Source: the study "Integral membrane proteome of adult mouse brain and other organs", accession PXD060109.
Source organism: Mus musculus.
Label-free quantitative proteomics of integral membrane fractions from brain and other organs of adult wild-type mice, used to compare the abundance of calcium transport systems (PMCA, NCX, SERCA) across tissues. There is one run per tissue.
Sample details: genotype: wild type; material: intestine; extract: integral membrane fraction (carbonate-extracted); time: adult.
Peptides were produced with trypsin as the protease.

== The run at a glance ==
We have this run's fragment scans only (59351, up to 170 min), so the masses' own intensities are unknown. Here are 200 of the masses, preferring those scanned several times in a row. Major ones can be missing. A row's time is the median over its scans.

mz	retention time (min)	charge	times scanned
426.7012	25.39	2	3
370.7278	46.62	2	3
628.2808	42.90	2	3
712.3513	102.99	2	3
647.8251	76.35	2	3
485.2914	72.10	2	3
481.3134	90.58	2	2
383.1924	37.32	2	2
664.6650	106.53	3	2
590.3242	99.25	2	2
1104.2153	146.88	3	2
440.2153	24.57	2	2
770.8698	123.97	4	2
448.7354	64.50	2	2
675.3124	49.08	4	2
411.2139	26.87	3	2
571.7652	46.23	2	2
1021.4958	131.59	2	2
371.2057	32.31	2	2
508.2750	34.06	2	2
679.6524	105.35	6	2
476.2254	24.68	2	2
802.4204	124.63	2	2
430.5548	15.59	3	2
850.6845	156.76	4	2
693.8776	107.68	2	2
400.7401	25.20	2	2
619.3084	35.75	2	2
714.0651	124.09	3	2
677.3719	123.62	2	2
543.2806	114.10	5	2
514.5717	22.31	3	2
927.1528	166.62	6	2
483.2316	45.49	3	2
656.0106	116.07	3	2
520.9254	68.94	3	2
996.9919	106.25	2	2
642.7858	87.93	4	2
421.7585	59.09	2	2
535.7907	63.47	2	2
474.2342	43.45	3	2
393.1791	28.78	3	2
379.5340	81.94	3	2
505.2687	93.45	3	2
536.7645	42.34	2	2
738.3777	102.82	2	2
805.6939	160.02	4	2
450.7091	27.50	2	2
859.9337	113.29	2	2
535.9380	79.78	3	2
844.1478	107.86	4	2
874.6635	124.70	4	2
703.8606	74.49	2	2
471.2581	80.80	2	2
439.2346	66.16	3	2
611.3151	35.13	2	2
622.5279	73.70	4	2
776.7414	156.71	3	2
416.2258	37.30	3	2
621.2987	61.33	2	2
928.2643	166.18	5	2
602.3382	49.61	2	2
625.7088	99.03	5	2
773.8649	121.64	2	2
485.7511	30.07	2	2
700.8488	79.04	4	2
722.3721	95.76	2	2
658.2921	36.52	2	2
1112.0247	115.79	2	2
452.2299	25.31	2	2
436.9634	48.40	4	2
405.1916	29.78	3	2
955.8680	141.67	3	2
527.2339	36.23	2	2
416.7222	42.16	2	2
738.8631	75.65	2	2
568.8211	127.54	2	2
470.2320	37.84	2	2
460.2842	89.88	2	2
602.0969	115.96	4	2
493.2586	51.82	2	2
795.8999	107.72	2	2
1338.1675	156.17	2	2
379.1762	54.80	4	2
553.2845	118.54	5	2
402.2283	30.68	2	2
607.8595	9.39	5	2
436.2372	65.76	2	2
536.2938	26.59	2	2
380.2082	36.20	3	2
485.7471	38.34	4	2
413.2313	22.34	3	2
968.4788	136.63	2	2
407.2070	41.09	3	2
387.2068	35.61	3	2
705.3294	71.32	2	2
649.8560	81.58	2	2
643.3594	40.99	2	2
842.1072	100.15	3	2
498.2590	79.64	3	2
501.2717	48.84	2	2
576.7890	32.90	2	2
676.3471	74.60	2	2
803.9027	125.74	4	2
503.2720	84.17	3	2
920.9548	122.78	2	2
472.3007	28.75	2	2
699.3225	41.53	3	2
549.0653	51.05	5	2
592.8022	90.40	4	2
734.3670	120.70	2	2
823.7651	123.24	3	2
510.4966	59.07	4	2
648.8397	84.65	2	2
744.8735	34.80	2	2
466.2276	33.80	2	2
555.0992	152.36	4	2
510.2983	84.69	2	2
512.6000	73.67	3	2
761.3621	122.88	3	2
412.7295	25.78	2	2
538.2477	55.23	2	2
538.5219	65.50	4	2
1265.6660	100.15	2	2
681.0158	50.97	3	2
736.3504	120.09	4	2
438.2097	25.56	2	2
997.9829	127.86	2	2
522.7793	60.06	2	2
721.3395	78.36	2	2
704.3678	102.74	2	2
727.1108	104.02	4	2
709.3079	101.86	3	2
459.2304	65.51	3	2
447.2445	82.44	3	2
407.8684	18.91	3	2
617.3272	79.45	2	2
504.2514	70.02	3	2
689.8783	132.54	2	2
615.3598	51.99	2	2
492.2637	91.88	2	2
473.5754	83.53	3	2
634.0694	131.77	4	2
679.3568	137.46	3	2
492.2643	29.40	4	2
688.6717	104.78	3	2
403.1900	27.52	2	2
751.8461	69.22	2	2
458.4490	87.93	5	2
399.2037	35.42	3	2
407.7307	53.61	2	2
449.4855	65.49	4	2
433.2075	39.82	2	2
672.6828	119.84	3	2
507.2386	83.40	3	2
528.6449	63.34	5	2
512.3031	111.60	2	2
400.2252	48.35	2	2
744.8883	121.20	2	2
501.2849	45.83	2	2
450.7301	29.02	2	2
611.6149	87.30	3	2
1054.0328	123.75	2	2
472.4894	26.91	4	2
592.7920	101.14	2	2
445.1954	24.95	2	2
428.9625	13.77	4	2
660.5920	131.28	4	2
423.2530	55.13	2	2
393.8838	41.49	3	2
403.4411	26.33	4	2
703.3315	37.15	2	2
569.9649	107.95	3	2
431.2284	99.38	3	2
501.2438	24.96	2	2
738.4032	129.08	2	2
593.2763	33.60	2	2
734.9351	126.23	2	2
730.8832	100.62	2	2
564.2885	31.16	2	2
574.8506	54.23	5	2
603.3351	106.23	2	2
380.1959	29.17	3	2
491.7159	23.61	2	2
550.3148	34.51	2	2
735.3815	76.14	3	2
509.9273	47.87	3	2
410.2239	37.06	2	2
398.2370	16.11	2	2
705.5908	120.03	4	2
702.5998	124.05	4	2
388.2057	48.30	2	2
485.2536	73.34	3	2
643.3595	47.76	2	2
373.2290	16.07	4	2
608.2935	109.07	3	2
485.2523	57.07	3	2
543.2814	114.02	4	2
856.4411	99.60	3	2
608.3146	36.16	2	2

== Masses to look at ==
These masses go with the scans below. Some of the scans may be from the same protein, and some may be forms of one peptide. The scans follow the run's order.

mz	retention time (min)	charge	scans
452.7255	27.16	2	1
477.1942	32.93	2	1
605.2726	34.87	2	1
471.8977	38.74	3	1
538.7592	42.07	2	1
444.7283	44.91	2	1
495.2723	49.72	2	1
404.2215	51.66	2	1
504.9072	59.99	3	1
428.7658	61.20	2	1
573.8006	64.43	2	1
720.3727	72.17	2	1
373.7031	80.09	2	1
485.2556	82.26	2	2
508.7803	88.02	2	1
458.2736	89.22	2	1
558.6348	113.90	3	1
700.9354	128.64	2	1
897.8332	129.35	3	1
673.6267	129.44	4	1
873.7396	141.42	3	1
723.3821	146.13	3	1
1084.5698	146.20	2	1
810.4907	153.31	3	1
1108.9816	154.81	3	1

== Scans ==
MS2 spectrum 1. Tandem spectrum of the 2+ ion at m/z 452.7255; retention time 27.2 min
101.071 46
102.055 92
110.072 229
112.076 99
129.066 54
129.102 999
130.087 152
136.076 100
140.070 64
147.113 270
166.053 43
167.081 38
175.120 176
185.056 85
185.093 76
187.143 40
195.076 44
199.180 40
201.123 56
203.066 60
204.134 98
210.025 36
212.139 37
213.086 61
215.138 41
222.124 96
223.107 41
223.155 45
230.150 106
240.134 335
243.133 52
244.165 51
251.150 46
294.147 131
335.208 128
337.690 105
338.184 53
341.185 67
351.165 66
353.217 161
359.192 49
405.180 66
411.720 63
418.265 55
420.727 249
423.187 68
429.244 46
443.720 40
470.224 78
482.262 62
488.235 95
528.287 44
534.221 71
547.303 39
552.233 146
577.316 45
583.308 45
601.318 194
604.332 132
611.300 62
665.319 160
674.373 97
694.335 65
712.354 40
Putative peptide: (pyro)-QKLEEM(ox)K (secure)
From: Antigen peptide transporter 1 (Tap1, P21958)
Annotation: 101.071 = imm. Q, 102.055 = imm. E, 129.102 = y1-H2O, 130.087 = y1-NH3, 147.113 = y1, 212.139 = a2, 222.124 = b2-H2O, 223.107 = b2-NH3, 230.150 = y2-CH4SO, 240.134 = b2, 294.147 = y2, 335.208 = b3-H2O, 353.217 = b3, 359.192 = y3-CH4SO, 405.180 = y3-H2O, 420.727 = precursor-CH4SO 2+, 423.187 = y3, 443.720 = precursor-H2O 2+, 482.262 = b4, 488.235 = y4-CH4SO, 534.221 = y4-H2O, 552.233 = y4, 583.308 = a5, 601.318 = y5-CH4SO, 611.300 = b5, 665.319 = y5, 694.335 = b6-CH4SO

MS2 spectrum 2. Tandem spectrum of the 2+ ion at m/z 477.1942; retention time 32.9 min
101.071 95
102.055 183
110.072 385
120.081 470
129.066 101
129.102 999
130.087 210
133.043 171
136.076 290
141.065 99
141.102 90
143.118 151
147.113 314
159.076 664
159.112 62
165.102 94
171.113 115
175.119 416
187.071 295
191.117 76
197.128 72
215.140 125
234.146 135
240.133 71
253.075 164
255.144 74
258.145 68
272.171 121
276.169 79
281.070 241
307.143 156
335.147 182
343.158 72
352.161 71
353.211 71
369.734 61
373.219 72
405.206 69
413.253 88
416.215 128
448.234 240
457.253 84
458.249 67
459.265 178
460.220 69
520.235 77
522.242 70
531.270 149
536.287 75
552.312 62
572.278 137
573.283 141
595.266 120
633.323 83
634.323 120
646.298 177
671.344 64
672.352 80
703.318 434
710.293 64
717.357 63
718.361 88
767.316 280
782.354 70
Putative peptide: DAGDM(ox)LC(cam)R (secure)
From: Antigen peptide transporter 1 (Tap1, P21958)
Annotation: 133.043 = imm. C(cam), 159.076 = a2, 175.119 = y1, 187.071 = b2, 335.147 = y2, 448.234 = y3, 531.270 = y4-CH4SO, 595.266 = y4, 646.298 = y5-CH4SO, 703.318 = y6-CH4SO, 710.293 = y5, 767.316 = y6

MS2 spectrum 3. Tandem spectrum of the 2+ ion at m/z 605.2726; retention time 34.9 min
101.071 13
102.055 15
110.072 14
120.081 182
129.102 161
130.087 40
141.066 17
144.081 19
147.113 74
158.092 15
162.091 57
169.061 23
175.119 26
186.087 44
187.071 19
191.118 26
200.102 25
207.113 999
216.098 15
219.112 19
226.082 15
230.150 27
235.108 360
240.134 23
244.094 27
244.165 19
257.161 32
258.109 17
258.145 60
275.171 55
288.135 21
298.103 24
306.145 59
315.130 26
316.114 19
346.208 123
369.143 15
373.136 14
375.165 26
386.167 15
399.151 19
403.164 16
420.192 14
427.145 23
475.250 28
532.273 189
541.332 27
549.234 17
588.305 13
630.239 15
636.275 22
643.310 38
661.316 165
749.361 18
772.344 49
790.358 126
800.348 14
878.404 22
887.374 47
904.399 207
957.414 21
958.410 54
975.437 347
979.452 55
Putative peptide: SFANEEGEAQK (secure)
From: Antigen peptide transporter 1 (Tap1, P21958)
Annotation: 101.071 = imm. Q, 102.055 = imm. E, 120.081 = imm. F, 129.102 = y1-H2O, 130.087 = y1-NH3, 147.113 = y1, 158.092 = int(AN-CO), 169.061 = int(EG-H2O), 186.087 = int(AN), 187.071 = int(EG), 191.118 = int(FA-CO), 200.102 = int(AQ), 207.113 = a2, 216.098 = int(NE-CO), 219.112 = int(FA), 226.082 = int(NE-H2O), 235.108 = b2, 244.094 = int(NE), 257.161 = y2-H2O, 258.109 = int(GEA), 258.145 = y2-NH3, 275.171 = y2, 288.135 = b3-H2O, 298.103 = int(EEG-H2O), 306.145 = b3, 315.130 = int(ANE), 316.114 = int(EEG), 346.208 = y3, 373.136 = int(NEE), 386.167 = int(GEAQ), 403.164 = b4-NH3, 420.192 = b4, 475.250 = y4, 532.273 = y5, 549.234 = b5, 643.310 = y6-H2O, 661.316 = y6, 772.344 = y7-H2O, 790.358 = y7, 887.374 = y8-NH3, 904.399 = y8, 958.410 = y9-NH3, 975.437 = y9

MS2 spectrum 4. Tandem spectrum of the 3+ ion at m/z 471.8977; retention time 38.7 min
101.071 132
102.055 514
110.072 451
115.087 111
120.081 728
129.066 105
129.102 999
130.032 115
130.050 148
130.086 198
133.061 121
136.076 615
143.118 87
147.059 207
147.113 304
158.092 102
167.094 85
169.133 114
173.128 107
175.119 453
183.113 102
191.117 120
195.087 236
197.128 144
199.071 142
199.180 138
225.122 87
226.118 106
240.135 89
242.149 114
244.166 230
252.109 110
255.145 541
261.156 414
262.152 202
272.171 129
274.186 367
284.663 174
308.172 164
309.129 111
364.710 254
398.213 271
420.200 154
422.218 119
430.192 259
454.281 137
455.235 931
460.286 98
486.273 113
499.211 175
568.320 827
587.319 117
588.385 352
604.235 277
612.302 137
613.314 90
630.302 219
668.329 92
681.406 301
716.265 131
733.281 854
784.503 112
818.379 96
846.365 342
Putative peptide: KGDEC(pam)ELLGHNK (probable)
From: Elongation factor Tu, mitochondrial (Tufm, Q8BFR5)
Annotation: 102.055 = imm. E, 110.072 = imm. H, 129.102 = y1-H2O, 130.086 = y1-NH3, 147.113 = y1, 261.156 = y2, 284.663 = y5 2+, 308.172 = int(LGH), 309.129 = int(GHN), 398.213 = y3, 430.192 = b4, 455.235 = y4, 568.320 = y5, 604.235 = b5, 681.406 = y6, 716.265 = b6-NH3, 733.281 = b6, 846.365 = b7

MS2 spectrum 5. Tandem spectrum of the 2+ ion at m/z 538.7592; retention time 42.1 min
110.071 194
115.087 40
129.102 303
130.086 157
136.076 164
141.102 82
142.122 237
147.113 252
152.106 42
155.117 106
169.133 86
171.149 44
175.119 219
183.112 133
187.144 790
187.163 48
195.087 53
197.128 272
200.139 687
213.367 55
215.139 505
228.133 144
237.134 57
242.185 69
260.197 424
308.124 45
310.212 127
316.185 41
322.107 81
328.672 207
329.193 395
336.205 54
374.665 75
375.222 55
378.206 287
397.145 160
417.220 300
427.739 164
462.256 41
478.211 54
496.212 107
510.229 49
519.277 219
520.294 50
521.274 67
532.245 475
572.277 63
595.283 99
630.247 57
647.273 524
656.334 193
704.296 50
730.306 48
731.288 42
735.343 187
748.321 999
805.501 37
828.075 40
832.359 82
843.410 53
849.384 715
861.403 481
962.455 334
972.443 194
Putative peptide: NINYQDGPR (secure)
From: Ubiquitin-associated domain-containing protein 2 (Ubac2, Q8R1K1)
Annotation: 136.076 = imm. Y, 175.119 = y1, 200.139 = a2, 228.133 = b2, 329.193 = y3, 572.277 = y5, 735.343 = y6, 748.321 = b6, 832.359 = y7-NH3, 849.384 = y7

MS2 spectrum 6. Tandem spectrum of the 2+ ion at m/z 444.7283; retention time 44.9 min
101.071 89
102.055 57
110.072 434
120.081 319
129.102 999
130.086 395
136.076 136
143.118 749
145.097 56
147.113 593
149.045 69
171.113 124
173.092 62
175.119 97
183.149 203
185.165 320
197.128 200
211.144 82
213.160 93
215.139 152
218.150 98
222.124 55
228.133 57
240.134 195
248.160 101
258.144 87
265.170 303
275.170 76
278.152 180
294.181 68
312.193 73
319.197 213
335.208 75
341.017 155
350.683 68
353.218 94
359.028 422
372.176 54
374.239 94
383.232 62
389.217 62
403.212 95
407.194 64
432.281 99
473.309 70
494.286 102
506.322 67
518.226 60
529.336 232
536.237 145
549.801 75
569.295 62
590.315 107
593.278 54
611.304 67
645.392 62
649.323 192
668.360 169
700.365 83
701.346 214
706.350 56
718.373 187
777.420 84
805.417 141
Against scan 1, the neutral mass is about 15.99 Da lighter. The peaks in common include scan 1's b2, b3, b5 and y1. Moved by the same mass: scan 1's y2 to 278.152, y3 to 407.194, y4 to 536.237, y5 to 649.323.
Putative peptide: (pyro)-QKLEEMK (secure)
From: Antigen peptide transporter 1 (Tap1, P21958)
Annotation: 101.071 = imm. Q, 102.055 = imm. E, 129.102 = y1-H2O, 130.086 = y1-NH3, 147.113 = y1, 222.124 = b2-H2O, 240.134 = b2, 278.152 = y2, 335.208 = b3-H2O, 353.218 = b3, 372.176 = int(LEE), 389.217 = y6 2+, 407.194 = y3, 518.226 = y4-H2O, 536.237 = y4, 611.304 = b5, 649.323 = y5, 777.420 = y6

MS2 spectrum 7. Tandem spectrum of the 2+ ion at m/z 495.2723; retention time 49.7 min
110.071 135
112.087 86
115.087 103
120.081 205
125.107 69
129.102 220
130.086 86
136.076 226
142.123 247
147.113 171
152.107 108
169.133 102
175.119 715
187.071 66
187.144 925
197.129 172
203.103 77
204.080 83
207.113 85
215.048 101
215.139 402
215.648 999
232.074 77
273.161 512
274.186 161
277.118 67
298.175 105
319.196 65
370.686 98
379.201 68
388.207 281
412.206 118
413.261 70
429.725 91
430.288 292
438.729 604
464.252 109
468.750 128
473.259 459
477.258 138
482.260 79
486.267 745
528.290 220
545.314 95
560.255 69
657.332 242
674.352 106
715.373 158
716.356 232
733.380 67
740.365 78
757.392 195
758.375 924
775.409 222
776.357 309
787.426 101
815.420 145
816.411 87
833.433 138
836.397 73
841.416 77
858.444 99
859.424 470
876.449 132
Putative peptide: no confident match

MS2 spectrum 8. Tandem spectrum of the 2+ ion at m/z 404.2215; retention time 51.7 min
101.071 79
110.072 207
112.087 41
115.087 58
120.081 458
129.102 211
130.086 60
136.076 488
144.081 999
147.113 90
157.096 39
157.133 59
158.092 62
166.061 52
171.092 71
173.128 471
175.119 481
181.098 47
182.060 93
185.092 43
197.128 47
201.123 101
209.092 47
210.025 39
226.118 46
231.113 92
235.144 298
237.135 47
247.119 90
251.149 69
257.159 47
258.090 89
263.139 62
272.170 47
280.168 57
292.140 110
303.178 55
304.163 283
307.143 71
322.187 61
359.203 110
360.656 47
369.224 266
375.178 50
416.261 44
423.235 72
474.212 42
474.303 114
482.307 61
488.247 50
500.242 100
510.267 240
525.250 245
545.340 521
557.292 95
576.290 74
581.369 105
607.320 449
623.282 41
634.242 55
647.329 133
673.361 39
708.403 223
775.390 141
Putative peptide: TVPSFTR (probable)
From: Antigen peptide transporter 1 (Tap1, P21958)
Annotation: 112.087 = imm. R-NH3, 120.081 = imm. F, 158.092 = y1-NH3, 173.128 = a2, 175.119 = y1, 201.123 = b2, 280.168 = b3-H2O, 304.163 = y5 2+, 423.235 = y3, 510.267 = y4, 607.320 = y5

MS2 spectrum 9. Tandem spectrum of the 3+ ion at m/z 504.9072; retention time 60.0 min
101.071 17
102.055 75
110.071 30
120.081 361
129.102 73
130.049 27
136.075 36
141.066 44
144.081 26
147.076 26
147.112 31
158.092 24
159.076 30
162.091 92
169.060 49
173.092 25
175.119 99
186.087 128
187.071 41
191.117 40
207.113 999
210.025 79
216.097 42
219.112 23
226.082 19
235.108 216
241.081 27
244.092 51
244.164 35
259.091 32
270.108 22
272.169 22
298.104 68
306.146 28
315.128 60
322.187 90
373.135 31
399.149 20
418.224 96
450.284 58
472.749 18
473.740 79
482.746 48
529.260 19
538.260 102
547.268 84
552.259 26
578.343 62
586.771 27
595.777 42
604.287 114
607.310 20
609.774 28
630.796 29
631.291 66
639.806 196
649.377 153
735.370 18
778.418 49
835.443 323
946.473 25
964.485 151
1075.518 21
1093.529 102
Compared with scan 3, the neutral mass is about 303.17 Da heavier. The peaks in common include scan 3's b2 and b3. Moved by the same mass: scan 3's y1 to 450.284 (y3 here), y2 to 578.343 (y4 here), y3 to 649.377 (y5 here), y4 to 778.418 (y6 here), y5 to 835.443 (y7 here).
Putative peptide: SFANEEGEAQKFR (secure)
From: Antigen peptide transporter 1 (Tap1, P21958)
Annotation: 101.071 = imm. Q, 102.055 = imm. E, 120.081 = imm. F, 158.092 = y1-NH3, 159.076 = int(EG-CO), 169.060 = int(EG-H2O), 175.119 = y1, 186.087 = int(AN), 187.071 = int(EG), 191.117 = int(FA-CO), 207.113 = a2, 216.097 = int(NE-CO), 219.112 = int(FA), 226.082 = int(NE-H2O), 235.108 = b2, 241.081 = int(EE-H2O), 244.092 = int(NE), 259.091 = int(EE), 306.146 = b3, 315.128 = int(ANE), 322.187 = y2, 373.135 = int(NEE), 418.224 = y7 2+, 450.284 = y3, 473.740 = y8-H2O 2+, 482.746 = y8 2+, 538.260 = y9-H2O 2+, 547.268 = y9 2+, 578.343 = y4, 595.777 = y10-NH3 2+, 604.287 = y10 2+, 630.796 = y11-H2O 2+, 631.291 = y11-NH3 2+, 639.806 = y11 2+, 649.377 = y5, 778.418 = y6, 835.443 = y7, 946.473 = y8-H2O, 964.485 = y8, 1075.518 = y9-H2O, 1093.529 = y9

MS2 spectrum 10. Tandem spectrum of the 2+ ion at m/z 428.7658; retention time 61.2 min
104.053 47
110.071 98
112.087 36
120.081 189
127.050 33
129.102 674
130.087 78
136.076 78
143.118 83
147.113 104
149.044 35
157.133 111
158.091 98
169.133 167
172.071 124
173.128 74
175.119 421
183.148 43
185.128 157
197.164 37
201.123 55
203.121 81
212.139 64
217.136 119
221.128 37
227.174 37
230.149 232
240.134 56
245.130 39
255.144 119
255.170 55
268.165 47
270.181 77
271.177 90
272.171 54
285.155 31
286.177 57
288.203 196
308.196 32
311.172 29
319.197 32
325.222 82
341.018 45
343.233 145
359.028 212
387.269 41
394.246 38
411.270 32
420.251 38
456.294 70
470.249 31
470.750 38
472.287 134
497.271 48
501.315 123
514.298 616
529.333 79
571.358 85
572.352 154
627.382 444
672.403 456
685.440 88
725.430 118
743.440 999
Putative peptide: TKLEPIR (probable)
From: Albumin superfamily member 1 (Albfm1, F8VQ07)
Annotation: 112.087 = imm. R-NH3, 158.091 = y1-NH3, 175.119 = y1, 212.139 = b2-H2O, 230.149 = b2, 271.177 = y2-NH3, 288.203 = y2, 325.222 = b3-H2O, 343.233 = b3, 420.251 = precursor-NH3 2+, 497.271 = y4-NH3, 514.298 = y4, 627.382 = y5

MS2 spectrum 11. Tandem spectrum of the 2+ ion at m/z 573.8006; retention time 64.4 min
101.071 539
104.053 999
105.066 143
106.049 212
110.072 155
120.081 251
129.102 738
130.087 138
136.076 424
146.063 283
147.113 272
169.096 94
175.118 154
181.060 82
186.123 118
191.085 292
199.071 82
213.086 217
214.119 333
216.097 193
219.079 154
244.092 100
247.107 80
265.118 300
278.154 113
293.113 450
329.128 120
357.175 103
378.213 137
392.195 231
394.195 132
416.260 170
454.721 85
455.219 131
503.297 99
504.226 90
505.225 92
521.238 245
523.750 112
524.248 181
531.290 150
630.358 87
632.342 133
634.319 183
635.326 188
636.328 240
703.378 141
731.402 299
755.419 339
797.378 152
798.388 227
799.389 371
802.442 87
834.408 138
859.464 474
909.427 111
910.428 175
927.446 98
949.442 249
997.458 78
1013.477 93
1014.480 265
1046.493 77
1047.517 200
Putative peptide: VGMGATVDIQR (secure)
From: Ubiquitin-associated domain-containing protein 2 (Ubac2, Q8R1K1)
Annotation: 101.071 = imm. Q, 104.053 = imm. M, 129.102 = a2, 175.118 = y1, 357.175 = int(DIQ), 416.260 = y3, 531.290 = y4, 630.358 = y5, 731.402 = y6, 802.442 = y7, 859.464 = y8, 1047.517 = y10

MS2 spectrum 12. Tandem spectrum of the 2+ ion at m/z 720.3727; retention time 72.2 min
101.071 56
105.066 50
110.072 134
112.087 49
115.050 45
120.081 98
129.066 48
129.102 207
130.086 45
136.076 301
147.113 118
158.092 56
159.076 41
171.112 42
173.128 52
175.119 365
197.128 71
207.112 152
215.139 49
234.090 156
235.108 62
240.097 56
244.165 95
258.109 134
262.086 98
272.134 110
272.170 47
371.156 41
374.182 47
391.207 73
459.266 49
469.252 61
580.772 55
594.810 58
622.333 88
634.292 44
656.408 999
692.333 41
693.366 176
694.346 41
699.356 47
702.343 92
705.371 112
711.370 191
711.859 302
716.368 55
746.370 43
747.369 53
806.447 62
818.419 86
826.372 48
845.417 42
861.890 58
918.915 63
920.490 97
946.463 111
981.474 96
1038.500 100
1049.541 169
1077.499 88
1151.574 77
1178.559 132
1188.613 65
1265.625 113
Putative peptide: SFRENIAYGLNR (secure)
From: Antigen peptide transporter 1 (Tap1, P21958)
Annotation: 112.087 = imm. R-NH3, 120.081 = imm. F, 136.076 = imm. Y, 158.092 = y1-NH3, 171.112 = int(GL), 175.119 = y1, 207.112 = a2, 235.108 = b2, 272.134 = y2-NH3, 374.182 = b3-NH3, 391.207 = b3, 459.266 = y4, 594.810 = y10-NH3 2+, 622.333 = y5, 634.292 = b5, 693.366 = y6, 711.370 = precursor-H2O 2+, 711.859 = precursor-NH3 2+, 747.369 = b6, 806.447 = y7, 818.419 = b7, 920.490 = y8, 981.474 = b8, 1038.500 = b9, 1049.541 = y9, 1151.574 = b10, 1188.613 = y10-NH3, 1265.625 = b11

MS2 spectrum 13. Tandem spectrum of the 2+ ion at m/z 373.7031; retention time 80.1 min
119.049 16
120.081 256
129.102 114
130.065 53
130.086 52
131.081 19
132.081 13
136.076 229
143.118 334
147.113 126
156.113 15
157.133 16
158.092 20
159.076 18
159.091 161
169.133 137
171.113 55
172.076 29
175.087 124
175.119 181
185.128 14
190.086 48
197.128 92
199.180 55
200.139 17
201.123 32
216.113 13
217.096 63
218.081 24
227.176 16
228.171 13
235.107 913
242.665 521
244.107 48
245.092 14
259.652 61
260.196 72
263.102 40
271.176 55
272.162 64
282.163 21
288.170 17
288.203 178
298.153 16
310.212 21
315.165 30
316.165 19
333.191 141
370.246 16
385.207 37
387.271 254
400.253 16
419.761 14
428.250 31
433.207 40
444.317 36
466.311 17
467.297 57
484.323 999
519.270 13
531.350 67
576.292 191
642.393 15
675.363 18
Putative peptide: no reliable match

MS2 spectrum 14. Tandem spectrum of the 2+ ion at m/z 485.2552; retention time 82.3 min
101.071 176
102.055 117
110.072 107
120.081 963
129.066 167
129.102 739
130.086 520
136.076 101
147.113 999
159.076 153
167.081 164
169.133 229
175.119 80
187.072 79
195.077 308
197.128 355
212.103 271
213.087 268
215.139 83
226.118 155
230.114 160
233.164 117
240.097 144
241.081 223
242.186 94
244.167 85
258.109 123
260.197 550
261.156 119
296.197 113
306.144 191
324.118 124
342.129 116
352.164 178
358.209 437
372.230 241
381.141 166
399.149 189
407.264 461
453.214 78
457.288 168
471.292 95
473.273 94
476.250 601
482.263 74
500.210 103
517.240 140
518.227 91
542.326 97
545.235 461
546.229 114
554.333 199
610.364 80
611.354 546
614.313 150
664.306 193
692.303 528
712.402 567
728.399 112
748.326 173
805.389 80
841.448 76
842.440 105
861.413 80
Putative peptide: QETGFFLK (secure)
From: Antigen peptide transporter 1 (Tap1, P21958)
Annotation: 101.071 = a1, 102.055 = imm. E, 120.081 = imm. F, 129.102 = y1-H2O, 130.086 = y1-NH3, 147.113 = y1, 159.076 = int(TG), 230.114 = a2, 240.097 = b2-H2O, 241.081 = b2-NH3, 258.109 = b2, 260.197 = y2, 306.144 = int(TGF), 342.129 = b3-NH3, 352.164 = int(GFF), 399.149 = b4-NH3, 407.264 = y3, 453.214 = int(TGFF), 476.250 = precursor-H2O 2+, 545.235 = b5-H2O, 554.333 = y4, 611.354 = y5, 692.303 = b6-H2O, 712.402 = y6, 805.389 = b7-H2O, 841.448 = y7
Likely co-fragmented peptide: KLQDEIDAALPNK [z=3] - 242.186 = b2, 261.156 = y2, 358.209 = y3, 471.292 = y4, 542.326 = y5, 614.313 = b5

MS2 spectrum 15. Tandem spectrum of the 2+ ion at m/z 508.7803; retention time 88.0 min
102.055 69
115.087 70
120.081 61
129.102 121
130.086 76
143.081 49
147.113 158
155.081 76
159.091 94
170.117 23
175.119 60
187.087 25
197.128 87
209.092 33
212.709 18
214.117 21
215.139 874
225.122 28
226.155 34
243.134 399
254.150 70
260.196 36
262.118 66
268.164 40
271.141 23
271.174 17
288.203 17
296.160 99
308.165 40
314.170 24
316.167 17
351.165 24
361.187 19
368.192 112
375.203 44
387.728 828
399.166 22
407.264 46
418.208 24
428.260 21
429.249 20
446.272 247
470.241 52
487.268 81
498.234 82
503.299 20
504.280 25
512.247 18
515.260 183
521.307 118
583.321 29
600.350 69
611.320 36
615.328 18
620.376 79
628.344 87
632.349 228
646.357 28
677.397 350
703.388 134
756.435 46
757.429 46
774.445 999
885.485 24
Putative peptide: ELAAWGTLR (probable)
From: Antigen peptide transporter 1 (Tap1, P21958)
Annotation: 102.055 = a1, 159.091 = imm. W, 175.119 = y1, 215.139 = a2, 225.122 = b2-H2O, 243.134 = b2, 271.174 = y2-NH3, 288.203 = y2, 296.160 = b3-H2O, 308.165 = y5-NH3 2+, 314.170 = b3, 428.260 = y4-H2O, 429.249 = y4-NH3, 446.272 = y4, 615.328 = y5-NH3, 632.349 = y5, 703.388 = y6

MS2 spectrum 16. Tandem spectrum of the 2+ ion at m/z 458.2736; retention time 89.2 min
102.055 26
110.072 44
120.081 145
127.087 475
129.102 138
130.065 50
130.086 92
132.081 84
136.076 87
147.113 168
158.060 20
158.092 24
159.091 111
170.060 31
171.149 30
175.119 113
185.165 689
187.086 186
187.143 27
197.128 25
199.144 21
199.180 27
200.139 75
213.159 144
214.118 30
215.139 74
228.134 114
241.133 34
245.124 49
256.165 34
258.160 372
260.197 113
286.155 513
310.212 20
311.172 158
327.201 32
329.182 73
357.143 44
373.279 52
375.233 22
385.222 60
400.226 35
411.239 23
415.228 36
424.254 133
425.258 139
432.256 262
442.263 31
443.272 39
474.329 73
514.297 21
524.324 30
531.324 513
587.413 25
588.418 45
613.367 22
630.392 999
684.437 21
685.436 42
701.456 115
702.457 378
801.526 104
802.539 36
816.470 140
Putative peptide: VWVVGLSR (secure)
From: Antigen peptide transporter 1 (Tap1, P21958)
Annotation: 158.092 = y1-NH3, 159.091 = imm. W, 171.149 = int(VV-CO), 175.119 = y1, 199.144 = int(VV), 245.124 = y2-NH3, 256.165 = int(VVG), 258.160 = a2, 286.155 = b2, 375.233 = y3, 385.222 = b3, 400.226 = y7-NH3 2+, 415.228 = y4-NH3, 432.256 = y4, 514.297 = y5-NH3, 531.324 = y5, 613.367 = y6-NH3, 630.392 = y6, 816.470 = y7
Likely co-fragmented peptide: LVNITIIK [z=2] - 147.113 = y1, 213.159 = b2, 260.197 = y2, 327.201 = b3, 373.279 = y3, 474.329 = y4, 587.413 = y5, 701.456 = y6

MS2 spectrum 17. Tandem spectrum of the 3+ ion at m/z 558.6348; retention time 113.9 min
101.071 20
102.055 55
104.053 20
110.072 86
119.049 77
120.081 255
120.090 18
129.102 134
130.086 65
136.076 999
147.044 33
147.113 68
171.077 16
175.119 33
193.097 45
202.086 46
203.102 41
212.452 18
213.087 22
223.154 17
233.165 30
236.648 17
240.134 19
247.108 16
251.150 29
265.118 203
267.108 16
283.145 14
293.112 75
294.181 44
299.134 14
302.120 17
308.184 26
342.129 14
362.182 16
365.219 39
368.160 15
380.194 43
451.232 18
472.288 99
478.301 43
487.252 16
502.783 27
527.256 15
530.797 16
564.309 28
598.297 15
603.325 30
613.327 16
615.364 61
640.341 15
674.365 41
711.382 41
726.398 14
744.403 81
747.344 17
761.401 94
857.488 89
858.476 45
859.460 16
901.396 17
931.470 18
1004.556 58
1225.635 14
Putative peptide: STQVALEALSAMPTVR (probable)
From: Antigen peptide transporter 1 (Tap1, P21958)
Annotation: 101.071 = imm. Q, 102.055 = imm. E, 104.053 = imm. M, 171.077 = b2-H2O, 175.119 = y1, 236.648 = y4 2+, 299.134 = b3-H2O, 472.288 = y4, 487.252 = b5, 603.325 = y5, 674.365 = y6, 761.401 = y7
Likely co-fragmented peptide: YETEKNNGAGYFLEHLAFK [z=4] - 147.113 = y1, 293.112 = b2, 294.181 = y2, 365.219 = y3, 478.301 = y4, 615.364 = y5, 744.403 = y6, 857.488 = y7, 1004.556 = y8

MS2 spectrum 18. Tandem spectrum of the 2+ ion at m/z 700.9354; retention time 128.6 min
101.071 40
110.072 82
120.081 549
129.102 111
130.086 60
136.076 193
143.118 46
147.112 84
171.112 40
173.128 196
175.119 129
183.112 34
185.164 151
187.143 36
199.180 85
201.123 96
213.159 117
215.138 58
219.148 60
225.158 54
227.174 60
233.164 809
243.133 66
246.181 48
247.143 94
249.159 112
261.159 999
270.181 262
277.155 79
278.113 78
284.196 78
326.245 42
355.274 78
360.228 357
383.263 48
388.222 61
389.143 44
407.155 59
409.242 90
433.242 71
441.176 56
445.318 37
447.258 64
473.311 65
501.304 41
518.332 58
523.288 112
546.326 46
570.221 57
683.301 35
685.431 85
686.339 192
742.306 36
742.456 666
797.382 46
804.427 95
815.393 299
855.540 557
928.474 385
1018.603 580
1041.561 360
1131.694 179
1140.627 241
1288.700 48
Putative peptide: VGILYLGGQLVIR (secure)
From: Antigen peptide transporter 1 (Tap1, P21958)
Annotation: 101.071 = imm. Q, 129.102 = a2, 136.076 = imm. Y, 175.119 = y1, 270.181 = b3, 284.196 = int(GIL), 326.245 = int(LVI), 383.263 = b4, 447.258 = int(GILY), 518.332 = a5, 546.326 = b5, 685.431 = y6, 742.456 = y7, 855.540 = y8, 1018.603 = y9, 1131.694 = y10
Likely co-fragmented peptide: LFVLLEYNYVK [z=2] - 147.112 = y1, 246.181 = y2, 261.159 = b2, 360.228 = b3, 409.242 = y3, 473.311 = b4, 523.288 = y4, 815.393 = y6, 928.474 = y7, 1041.561 = y8, 1140.627 = y9

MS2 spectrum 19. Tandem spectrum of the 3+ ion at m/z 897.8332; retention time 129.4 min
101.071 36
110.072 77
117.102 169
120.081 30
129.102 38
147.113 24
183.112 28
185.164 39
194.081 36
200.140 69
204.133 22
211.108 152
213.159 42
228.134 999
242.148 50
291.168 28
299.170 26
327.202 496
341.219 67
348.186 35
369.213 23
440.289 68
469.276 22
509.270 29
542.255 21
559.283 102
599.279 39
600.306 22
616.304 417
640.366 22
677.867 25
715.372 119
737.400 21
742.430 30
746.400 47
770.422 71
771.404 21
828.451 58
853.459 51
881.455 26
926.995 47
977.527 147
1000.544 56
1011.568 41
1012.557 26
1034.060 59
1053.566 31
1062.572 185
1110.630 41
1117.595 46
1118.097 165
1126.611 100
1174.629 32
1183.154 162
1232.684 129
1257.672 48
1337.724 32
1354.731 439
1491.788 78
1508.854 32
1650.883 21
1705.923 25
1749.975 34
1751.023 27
Putative peptide: VQVLQGLTFTLHPGTVTALVGPNGSGK (secure)
From: Antigen peptide transporter 1 (Tap1, P21958)
Annotation: 101.071 = imm. Q, 110.072 = imm. H, 120.081 = imm. F, 129.102 = y1-H2O, 147.113 = y1, 185.164 = int(VL-CO), 200.140 = a2, 204.133 = y2, 211.108 = b2-NH3, 213.159 = int(VL), 228.134 = b2, 242.148 = int(LQ), 291.168 = y3, 299.170 = int(LQG), 327.202 = b3, 341.219 = int(QVL), 348.186 = y4, 440.289 = b4, 469.276 = int(QVLQ), 542.255 = y6-NH3, 559.283 = y6, 599.279 = y7-NH3, 616.304 = y7, 677.867 = y15 2+, 715.372 = y8, 737.400 = b14-H2O 2+, 746.400 = y16 2+, 828.451 = y9, 853.459 = y18 2+, 926.995 = y19 2+, 977.527 = y20 2+, 1000.544 = y11, 1034.060 = y21 2+, 1053.566 = y22-H2O 2+, 1062.572 = y22 2+, 1117.595 = y23-H2O 2+, 1118.097 = y23-NH3 2+, 1126.611 = y23 2+, 1174.629 = y24-NH3 2+, 1183.154 = y24 2+, 1232.684 = y25 2+, 1257.672 = y14, 1337.724 = y15-NH3, 1354.731 = y15, 1491.788 = y16, 1705.923 = y18

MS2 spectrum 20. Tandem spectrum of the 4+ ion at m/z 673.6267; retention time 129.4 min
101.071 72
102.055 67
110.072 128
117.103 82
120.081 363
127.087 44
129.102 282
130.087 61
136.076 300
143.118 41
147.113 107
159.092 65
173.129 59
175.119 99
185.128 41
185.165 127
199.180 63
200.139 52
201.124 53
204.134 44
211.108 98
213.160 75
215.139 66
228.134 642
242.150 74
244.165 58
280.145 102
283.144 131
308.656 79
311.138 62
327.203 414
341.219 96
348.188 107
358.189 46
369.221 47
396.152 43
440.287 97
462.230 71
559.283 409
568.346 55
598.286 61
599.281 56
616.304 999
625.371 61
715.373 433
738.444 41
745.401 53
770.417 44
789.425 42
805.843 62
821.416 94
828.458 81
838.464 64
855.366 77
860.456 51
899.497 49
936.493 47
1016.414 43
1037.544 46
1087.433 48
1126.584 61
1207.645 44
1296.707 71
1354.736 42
Same neutral mass as scan 19, at another charge and at about the same time. Recurring here: that scan's y1, y2, y4, y6, y7, y8, y9 and y15.
Putative peptide: VQVLQGLTFTLHPGTVTALVGPNGSGK (secure)
From: Antigen peptide transporter 1 (Tap1, P21958)
Annotation: 101.071 = imm. Q, 110.072 = imm. H, 120.081 = imm. F, 129.102 = y1-H2O, 130.087 = y1-NH3, 147.113 = y1, 173.129 = int(TV-CO), 185.128 = int(AL), 185.165 = int(VL-CO), 200.139 = a2, 201.124 = int(TV), 204.134 = y2, 211.108 = b2-NH3, 213.160 = int(VL), 215.139 = int(LT), 228.134 = b2, 242.150 = int(LQ), 280.145 = y6 2+, 308.656 = y7 2+, 327.203 = b3, 341.219 = int(QVL), 348.188 = y4, 358.189 = y8 2+, 440.287 = b4, 462.230 = y5, 559.283 = y6, 568.346 = b5, 599.281 = y7-NH3, 616.304 = y7, 625.371 = b6, 715.373 = y8, 738.444 = b7, 828.458 = y9, 899.497 = y10, 1296.707 = y26 2+, 1354.736 = y15

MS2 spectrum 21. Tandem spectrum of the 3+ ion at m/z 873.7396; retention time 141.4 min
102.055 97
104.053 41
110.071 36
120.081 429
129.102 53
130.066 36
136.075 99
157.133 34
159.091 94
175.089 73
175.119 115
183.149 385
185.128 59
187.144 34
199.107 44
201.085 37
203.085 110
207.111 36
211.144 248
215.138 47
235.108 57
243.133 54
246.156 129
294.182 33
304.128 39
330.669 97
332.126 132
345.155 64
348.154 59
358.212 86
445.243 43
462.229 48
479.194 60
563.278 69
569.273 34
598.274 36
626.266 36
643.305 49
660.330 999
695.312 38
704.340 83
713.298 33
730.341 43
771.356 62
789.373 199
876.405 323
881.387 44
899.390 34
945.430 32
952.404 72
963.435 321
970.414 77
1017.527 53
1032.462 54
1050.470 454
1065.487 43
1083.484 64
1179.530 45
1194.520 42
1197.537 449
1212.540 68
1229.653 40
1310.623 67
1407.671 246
Putative peptide: MAEFFSWALEPIFSSSEPTSEAR (secure)
From: Ubiquitin-associated domain-containing protein 2 (Ubac2, Q8R1K1)
Annotation: 102.055 = imm. E, 104.053 = imm. M, 120.081 = imm. F, 157.133 = int(AL-CO), 159.091 = imm. W, 175.089 = a2, 175.119 = y1, 183.149 = int(PI-CO), 185.128 = int(AL), 199.107 = int(PT), 201.085 = int(AE), 203.085 = b2, 207.111 = int(FS-CO), 211.144 = int(PI), 215.138 = int(LE-CO), 235.108 = int(FS), 243.133 = int(LE), 246.156 = y2, 304.128 = a3, 330.669 = y6 2+, 332.126 = b3, 345.155 = int(SWA), 348.154 = int(AEF), 358.212 = int(PIF), 445.243 = int(PIFS), 462.229 = y4, 479.194 = b4, 563.278 = y5, 626.266 = b5, 643.305 = y6-NH3, 660.330 = y6, 704.340 = y13 2+, 713.298 = b6, 771.356 = y7-H2O, 789.373 = y7, 876.405 = y8, 945.430 = y9-H2O, 952.404 = b8-H2O, 963.435 = y9, 970.414 = b8, 1032.462 = y10-H2O, 1050.470 = y10, 1065.487 = b9-H2O, 1083.484 = b9, 1179.530 = y11-H2O, 1194.520 = b10-H2O, 1197.537 = y11, 1212.540 = b10, 1310.623 = y12, 1407.671 = y13

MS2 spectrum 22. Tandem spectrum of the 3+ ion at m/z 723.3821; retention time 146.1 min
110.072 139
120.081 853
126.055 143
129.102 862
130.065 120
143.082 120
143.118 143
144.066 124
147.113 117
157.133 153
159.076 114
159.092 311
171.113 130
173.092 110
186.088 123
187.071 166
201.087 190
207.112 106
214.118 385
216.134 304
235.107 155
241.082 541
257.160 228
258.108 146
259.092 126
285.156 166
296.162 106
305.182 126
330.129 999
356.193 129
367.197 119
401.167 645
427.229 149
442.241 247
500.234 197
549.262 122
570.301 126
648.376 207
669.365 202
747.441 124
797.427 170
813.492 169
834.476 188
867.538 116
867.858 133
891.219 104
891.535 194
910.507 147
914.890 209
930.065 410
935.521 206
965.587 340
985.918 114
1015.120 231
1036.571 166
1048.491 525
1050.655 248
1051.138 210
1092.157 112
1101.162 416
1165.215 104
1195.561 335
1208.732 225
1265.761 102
Putative peptide: EALAYVAEVWTTSVSGMLLK (probable)
From: Antigen peptide transporter 1 (Tap1, P21958)
Annotation: 129.102 = y1-H2O, 147.113 = y1, 159.092 = imm. W, 173.092 = a2, 201.087 = b2, 296.162 = b3-H2O, 367.197 = b4-H2O, 648.376 = y6, 747.441 = y7, 834.476 = y8, 935.521 = y9, 1036.571 = y10

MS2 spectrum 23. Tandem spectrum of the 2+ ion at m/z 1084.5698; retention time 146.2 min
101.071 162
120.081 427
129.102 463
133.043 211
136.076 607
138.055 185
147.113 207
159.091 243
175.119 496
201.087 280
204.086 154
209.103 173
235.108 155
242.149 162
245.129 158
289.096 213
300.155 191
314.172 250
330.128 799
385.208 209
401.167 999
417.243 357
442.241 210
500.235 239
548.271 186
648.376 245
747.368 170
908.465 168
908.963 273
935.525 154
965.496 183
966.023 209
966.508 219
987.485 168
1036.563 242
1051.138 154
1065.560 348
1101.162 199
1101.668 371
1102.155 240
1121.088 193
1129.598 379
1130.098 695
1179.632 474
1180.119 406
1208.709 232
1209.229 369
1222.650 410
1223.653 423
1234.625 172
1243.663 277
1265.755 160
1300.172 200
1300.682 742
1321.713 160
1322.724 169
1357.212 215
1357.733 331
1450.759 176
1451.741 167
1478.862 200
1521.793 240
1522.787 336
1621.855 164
The same neutral mass as scan 22, in a different charge state and at about the same time. Recurring here: that scan's b2, y1, y6, y9 and y10.
Putative peptide: EALAYVAEVWTTSVSGMLLK (secure)
From: Antigen peptide transporter 1 (Tap1, P21958)
Annotation: 129.102 = y1-H2O, 136.076 = imm. Y, 147.113 = y1, 159.091 = imm. W, 201.087 = b2, 314.172 = b3, 385.208 = b4, 548.271 = b5, 648.376 = y6, 935.525 = y9, 1036.563 = y10, 1222.650 = y11, 1223.653 = y11 iso1, 1321.713 = y12, 1322.724 = y12 iso1, 1450.759 = y13, 1521.793 = y14, 1522.787 = y14 iso1

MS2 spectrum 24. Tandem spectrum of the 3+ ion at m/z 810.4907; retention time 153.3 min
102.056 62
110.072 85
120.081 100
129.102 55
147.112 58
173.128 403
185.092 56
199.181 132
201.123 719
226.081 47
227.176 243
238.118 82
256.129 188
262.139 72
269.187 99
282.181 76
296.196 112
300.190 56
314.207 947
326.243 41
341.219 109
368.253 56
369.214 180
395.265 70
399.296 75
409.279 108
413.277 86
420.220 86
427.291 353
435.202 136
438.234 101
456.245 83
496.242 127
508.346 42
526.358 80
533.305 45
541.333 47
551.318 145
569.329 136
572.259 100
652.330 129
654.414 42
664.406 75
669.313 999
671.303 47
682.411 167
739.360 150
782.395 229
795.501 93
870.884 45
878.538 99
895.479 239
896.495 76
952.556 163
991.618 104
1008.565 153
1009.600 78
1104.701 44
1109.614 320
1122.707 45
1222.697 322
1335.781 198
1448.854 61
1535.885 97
Putative peptide: SLLLVPSALSLLLTLLLPHC(cam)QK (secure)
From: Ubiquitin-associated domain-containing protein 2 (Ubac2, Q8R1K1)
Annotation: 110.072 = imm. H, 129.102 = y1-H2O, 147.112 = y1, 173.128 = a2, 185.092 = int(PS), 199.181 = int(LL-CO), 201.123 = b2, 227.176 = int(LL), 238.118 = int(PSA-H2O), 256.129 = int(PSA), 296.196 = b3-H2O, 314.207 = b3, 326.243 = int(LLV), 369.214 = int(PSAL), 399.296 = a4, 409.279 = b4-H2O, 427.291 = b4, 435.202 = y3, 456.245 = int(PSALS), 508.346 = b5-H2O, 526.358 = b5, 569.329 = int(PSALSL), 572.259 = y4, 669.313 = y5, 782.395 = y6, 895.479 = y7, 952.556 = y17 2+, 1008.565 = y8, 1109.614 = y9, 1222.697 = y10, 1335.781 = y11, 1448.854 = y12, 1535.885 = y13
Likely co-fragmented peptide: MTVAHMWFDNQIHEADTTENQSGVSFDK [z=4] - 262.139 = y2, 496.242 = y4, 652.330 = y6, 671.303 = b6, 739.360 = y7

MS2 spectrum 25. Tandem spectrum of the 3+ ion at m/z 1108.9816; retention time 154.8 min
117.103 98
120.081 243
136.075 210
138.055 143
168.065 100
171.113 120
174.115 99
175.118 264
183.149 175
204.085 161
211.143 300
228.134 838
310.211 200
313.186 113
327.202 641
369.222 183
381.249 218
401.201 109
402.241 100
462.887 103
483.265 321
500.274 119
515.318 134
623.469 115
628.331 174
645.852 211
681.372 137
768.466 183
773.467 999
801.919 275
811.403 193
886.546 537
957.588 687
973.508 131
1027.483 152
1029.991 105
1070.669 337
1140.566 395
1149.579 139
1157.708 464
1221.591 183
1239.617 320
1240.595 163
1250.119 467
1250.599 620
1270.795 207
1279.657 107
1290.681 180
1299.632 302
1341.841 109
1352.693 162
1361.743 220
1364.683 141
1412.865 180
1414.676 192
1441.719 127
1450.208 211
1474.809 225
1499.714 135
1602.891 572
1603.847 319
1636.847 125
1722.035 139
Putative peptide: GVLGVTAGAHGWLAALQPLVAALSLALPGLALFR via the M+1 peak (probable)
From: Antigen peptide transporter 1 (Tap1, P21958)
Annotation: 120.081 = imm. F, 171.113 = int(LG), 175.118 = y1, 183.149 = int(PL-CO), 211.143 = int(PL), 310.211 = int(PLV), 313.186 = int(ALQ), 327.202 = b4, 381.249 = int(PLVA), 645.852 = b14 2+, 681.372 = b15 2+, 773.467 = y7, 886.546 = y8, 957.588 = y9, 1070.669 = y10, 1157.708 = y11, 1270.795 = y12, 1290.681 = b14, 1341.841 = y13, 1361.743 = b15, 1412.865 = y14, 1474.809 = b16, 1602.891 = b17, 1722.035 = y17

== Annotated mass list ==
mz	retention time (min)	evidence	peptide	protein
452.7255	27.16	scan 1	(pyro)-QKLEEM(ox)K	Tap1
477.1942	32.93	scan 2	DAGDM(ox)LC(cam)R	Tap1
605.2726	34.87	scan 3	SFANEEGEAQK	Tap1
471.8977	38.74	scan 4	KGDEC(pam)ELLGHNK	Tufm
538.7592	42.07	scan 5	NINYQDGPR	Ubac2
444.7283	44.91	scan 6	(pyro)-QKLEEMK	Tap1
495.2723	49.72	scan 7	unknown	-
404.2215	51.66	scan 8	TVPSFTR	Tap1
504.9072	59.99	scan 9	SFANEEGEAQKFR	Tap1
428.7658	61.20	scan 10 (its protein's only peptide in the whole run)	TKLEPIR	Albfm1 (rests on one peptide)
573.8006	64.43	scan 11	VGMGATVDIQR	Ubac2
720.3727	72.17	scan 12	SFRENIAYGLNR	Tap1
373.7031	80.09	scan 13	unknown	-
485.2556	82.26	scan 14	QETGFFLK	Tap1
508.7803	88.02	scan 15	ELAAWGTLR	Tap1
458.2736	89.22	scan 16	VWVVGLSR	Tap1
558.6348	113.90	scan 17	STQVALEALSAMPTVR	Tap1
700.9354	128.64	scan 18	VGILYLGGQLVIR	Tap1
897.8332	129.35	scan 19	VQVLQGLTFTLHPGTVTALVGPNGSGK	Tap1
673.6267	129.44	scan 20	VQVLQGLTFTLHPGTVTALVGPNGSGK	Tap1
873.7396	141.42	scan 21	MAEFFSWALEPIFSSSEPTSEAR	Ubac2
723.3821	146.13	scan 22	EALAYVAEVWTTSVSGMLLK	Tap1
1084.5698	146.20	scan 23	EALAYVAEVWTTSVSGMLLK	Tap1
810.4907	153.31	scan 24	SLLLVPSALSLLLTLLLPHC(cam)QK	Ubac2
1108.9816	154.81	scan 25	GVLGVTAGAHGWLAALQPLVAALSLALPGLALFR via the M+1 peak	Tap1

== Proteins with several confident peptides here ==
- Scans 1, 2, 3, 6, 8, 9, 12, 14, 15, 16, 17, 18, 19, 20, 22, 23 and 25: 14 peptides of Antigen peptide transporter 1 (Tap1, P21958). These scans cover residues 40-47, 57-99, 144-151, 196-202, 247-254, 339-374, 380-412, 494-520 and 570-581 of its 724 residues.
- Scans 5, 11, 21 and 24: 4 peptides of Ubiquitin-associated domain-containing protein 2 (Ubac2, Q8R1K1). These scans cover residues 18-39, 210-243 and 287-295 of its 345 residues.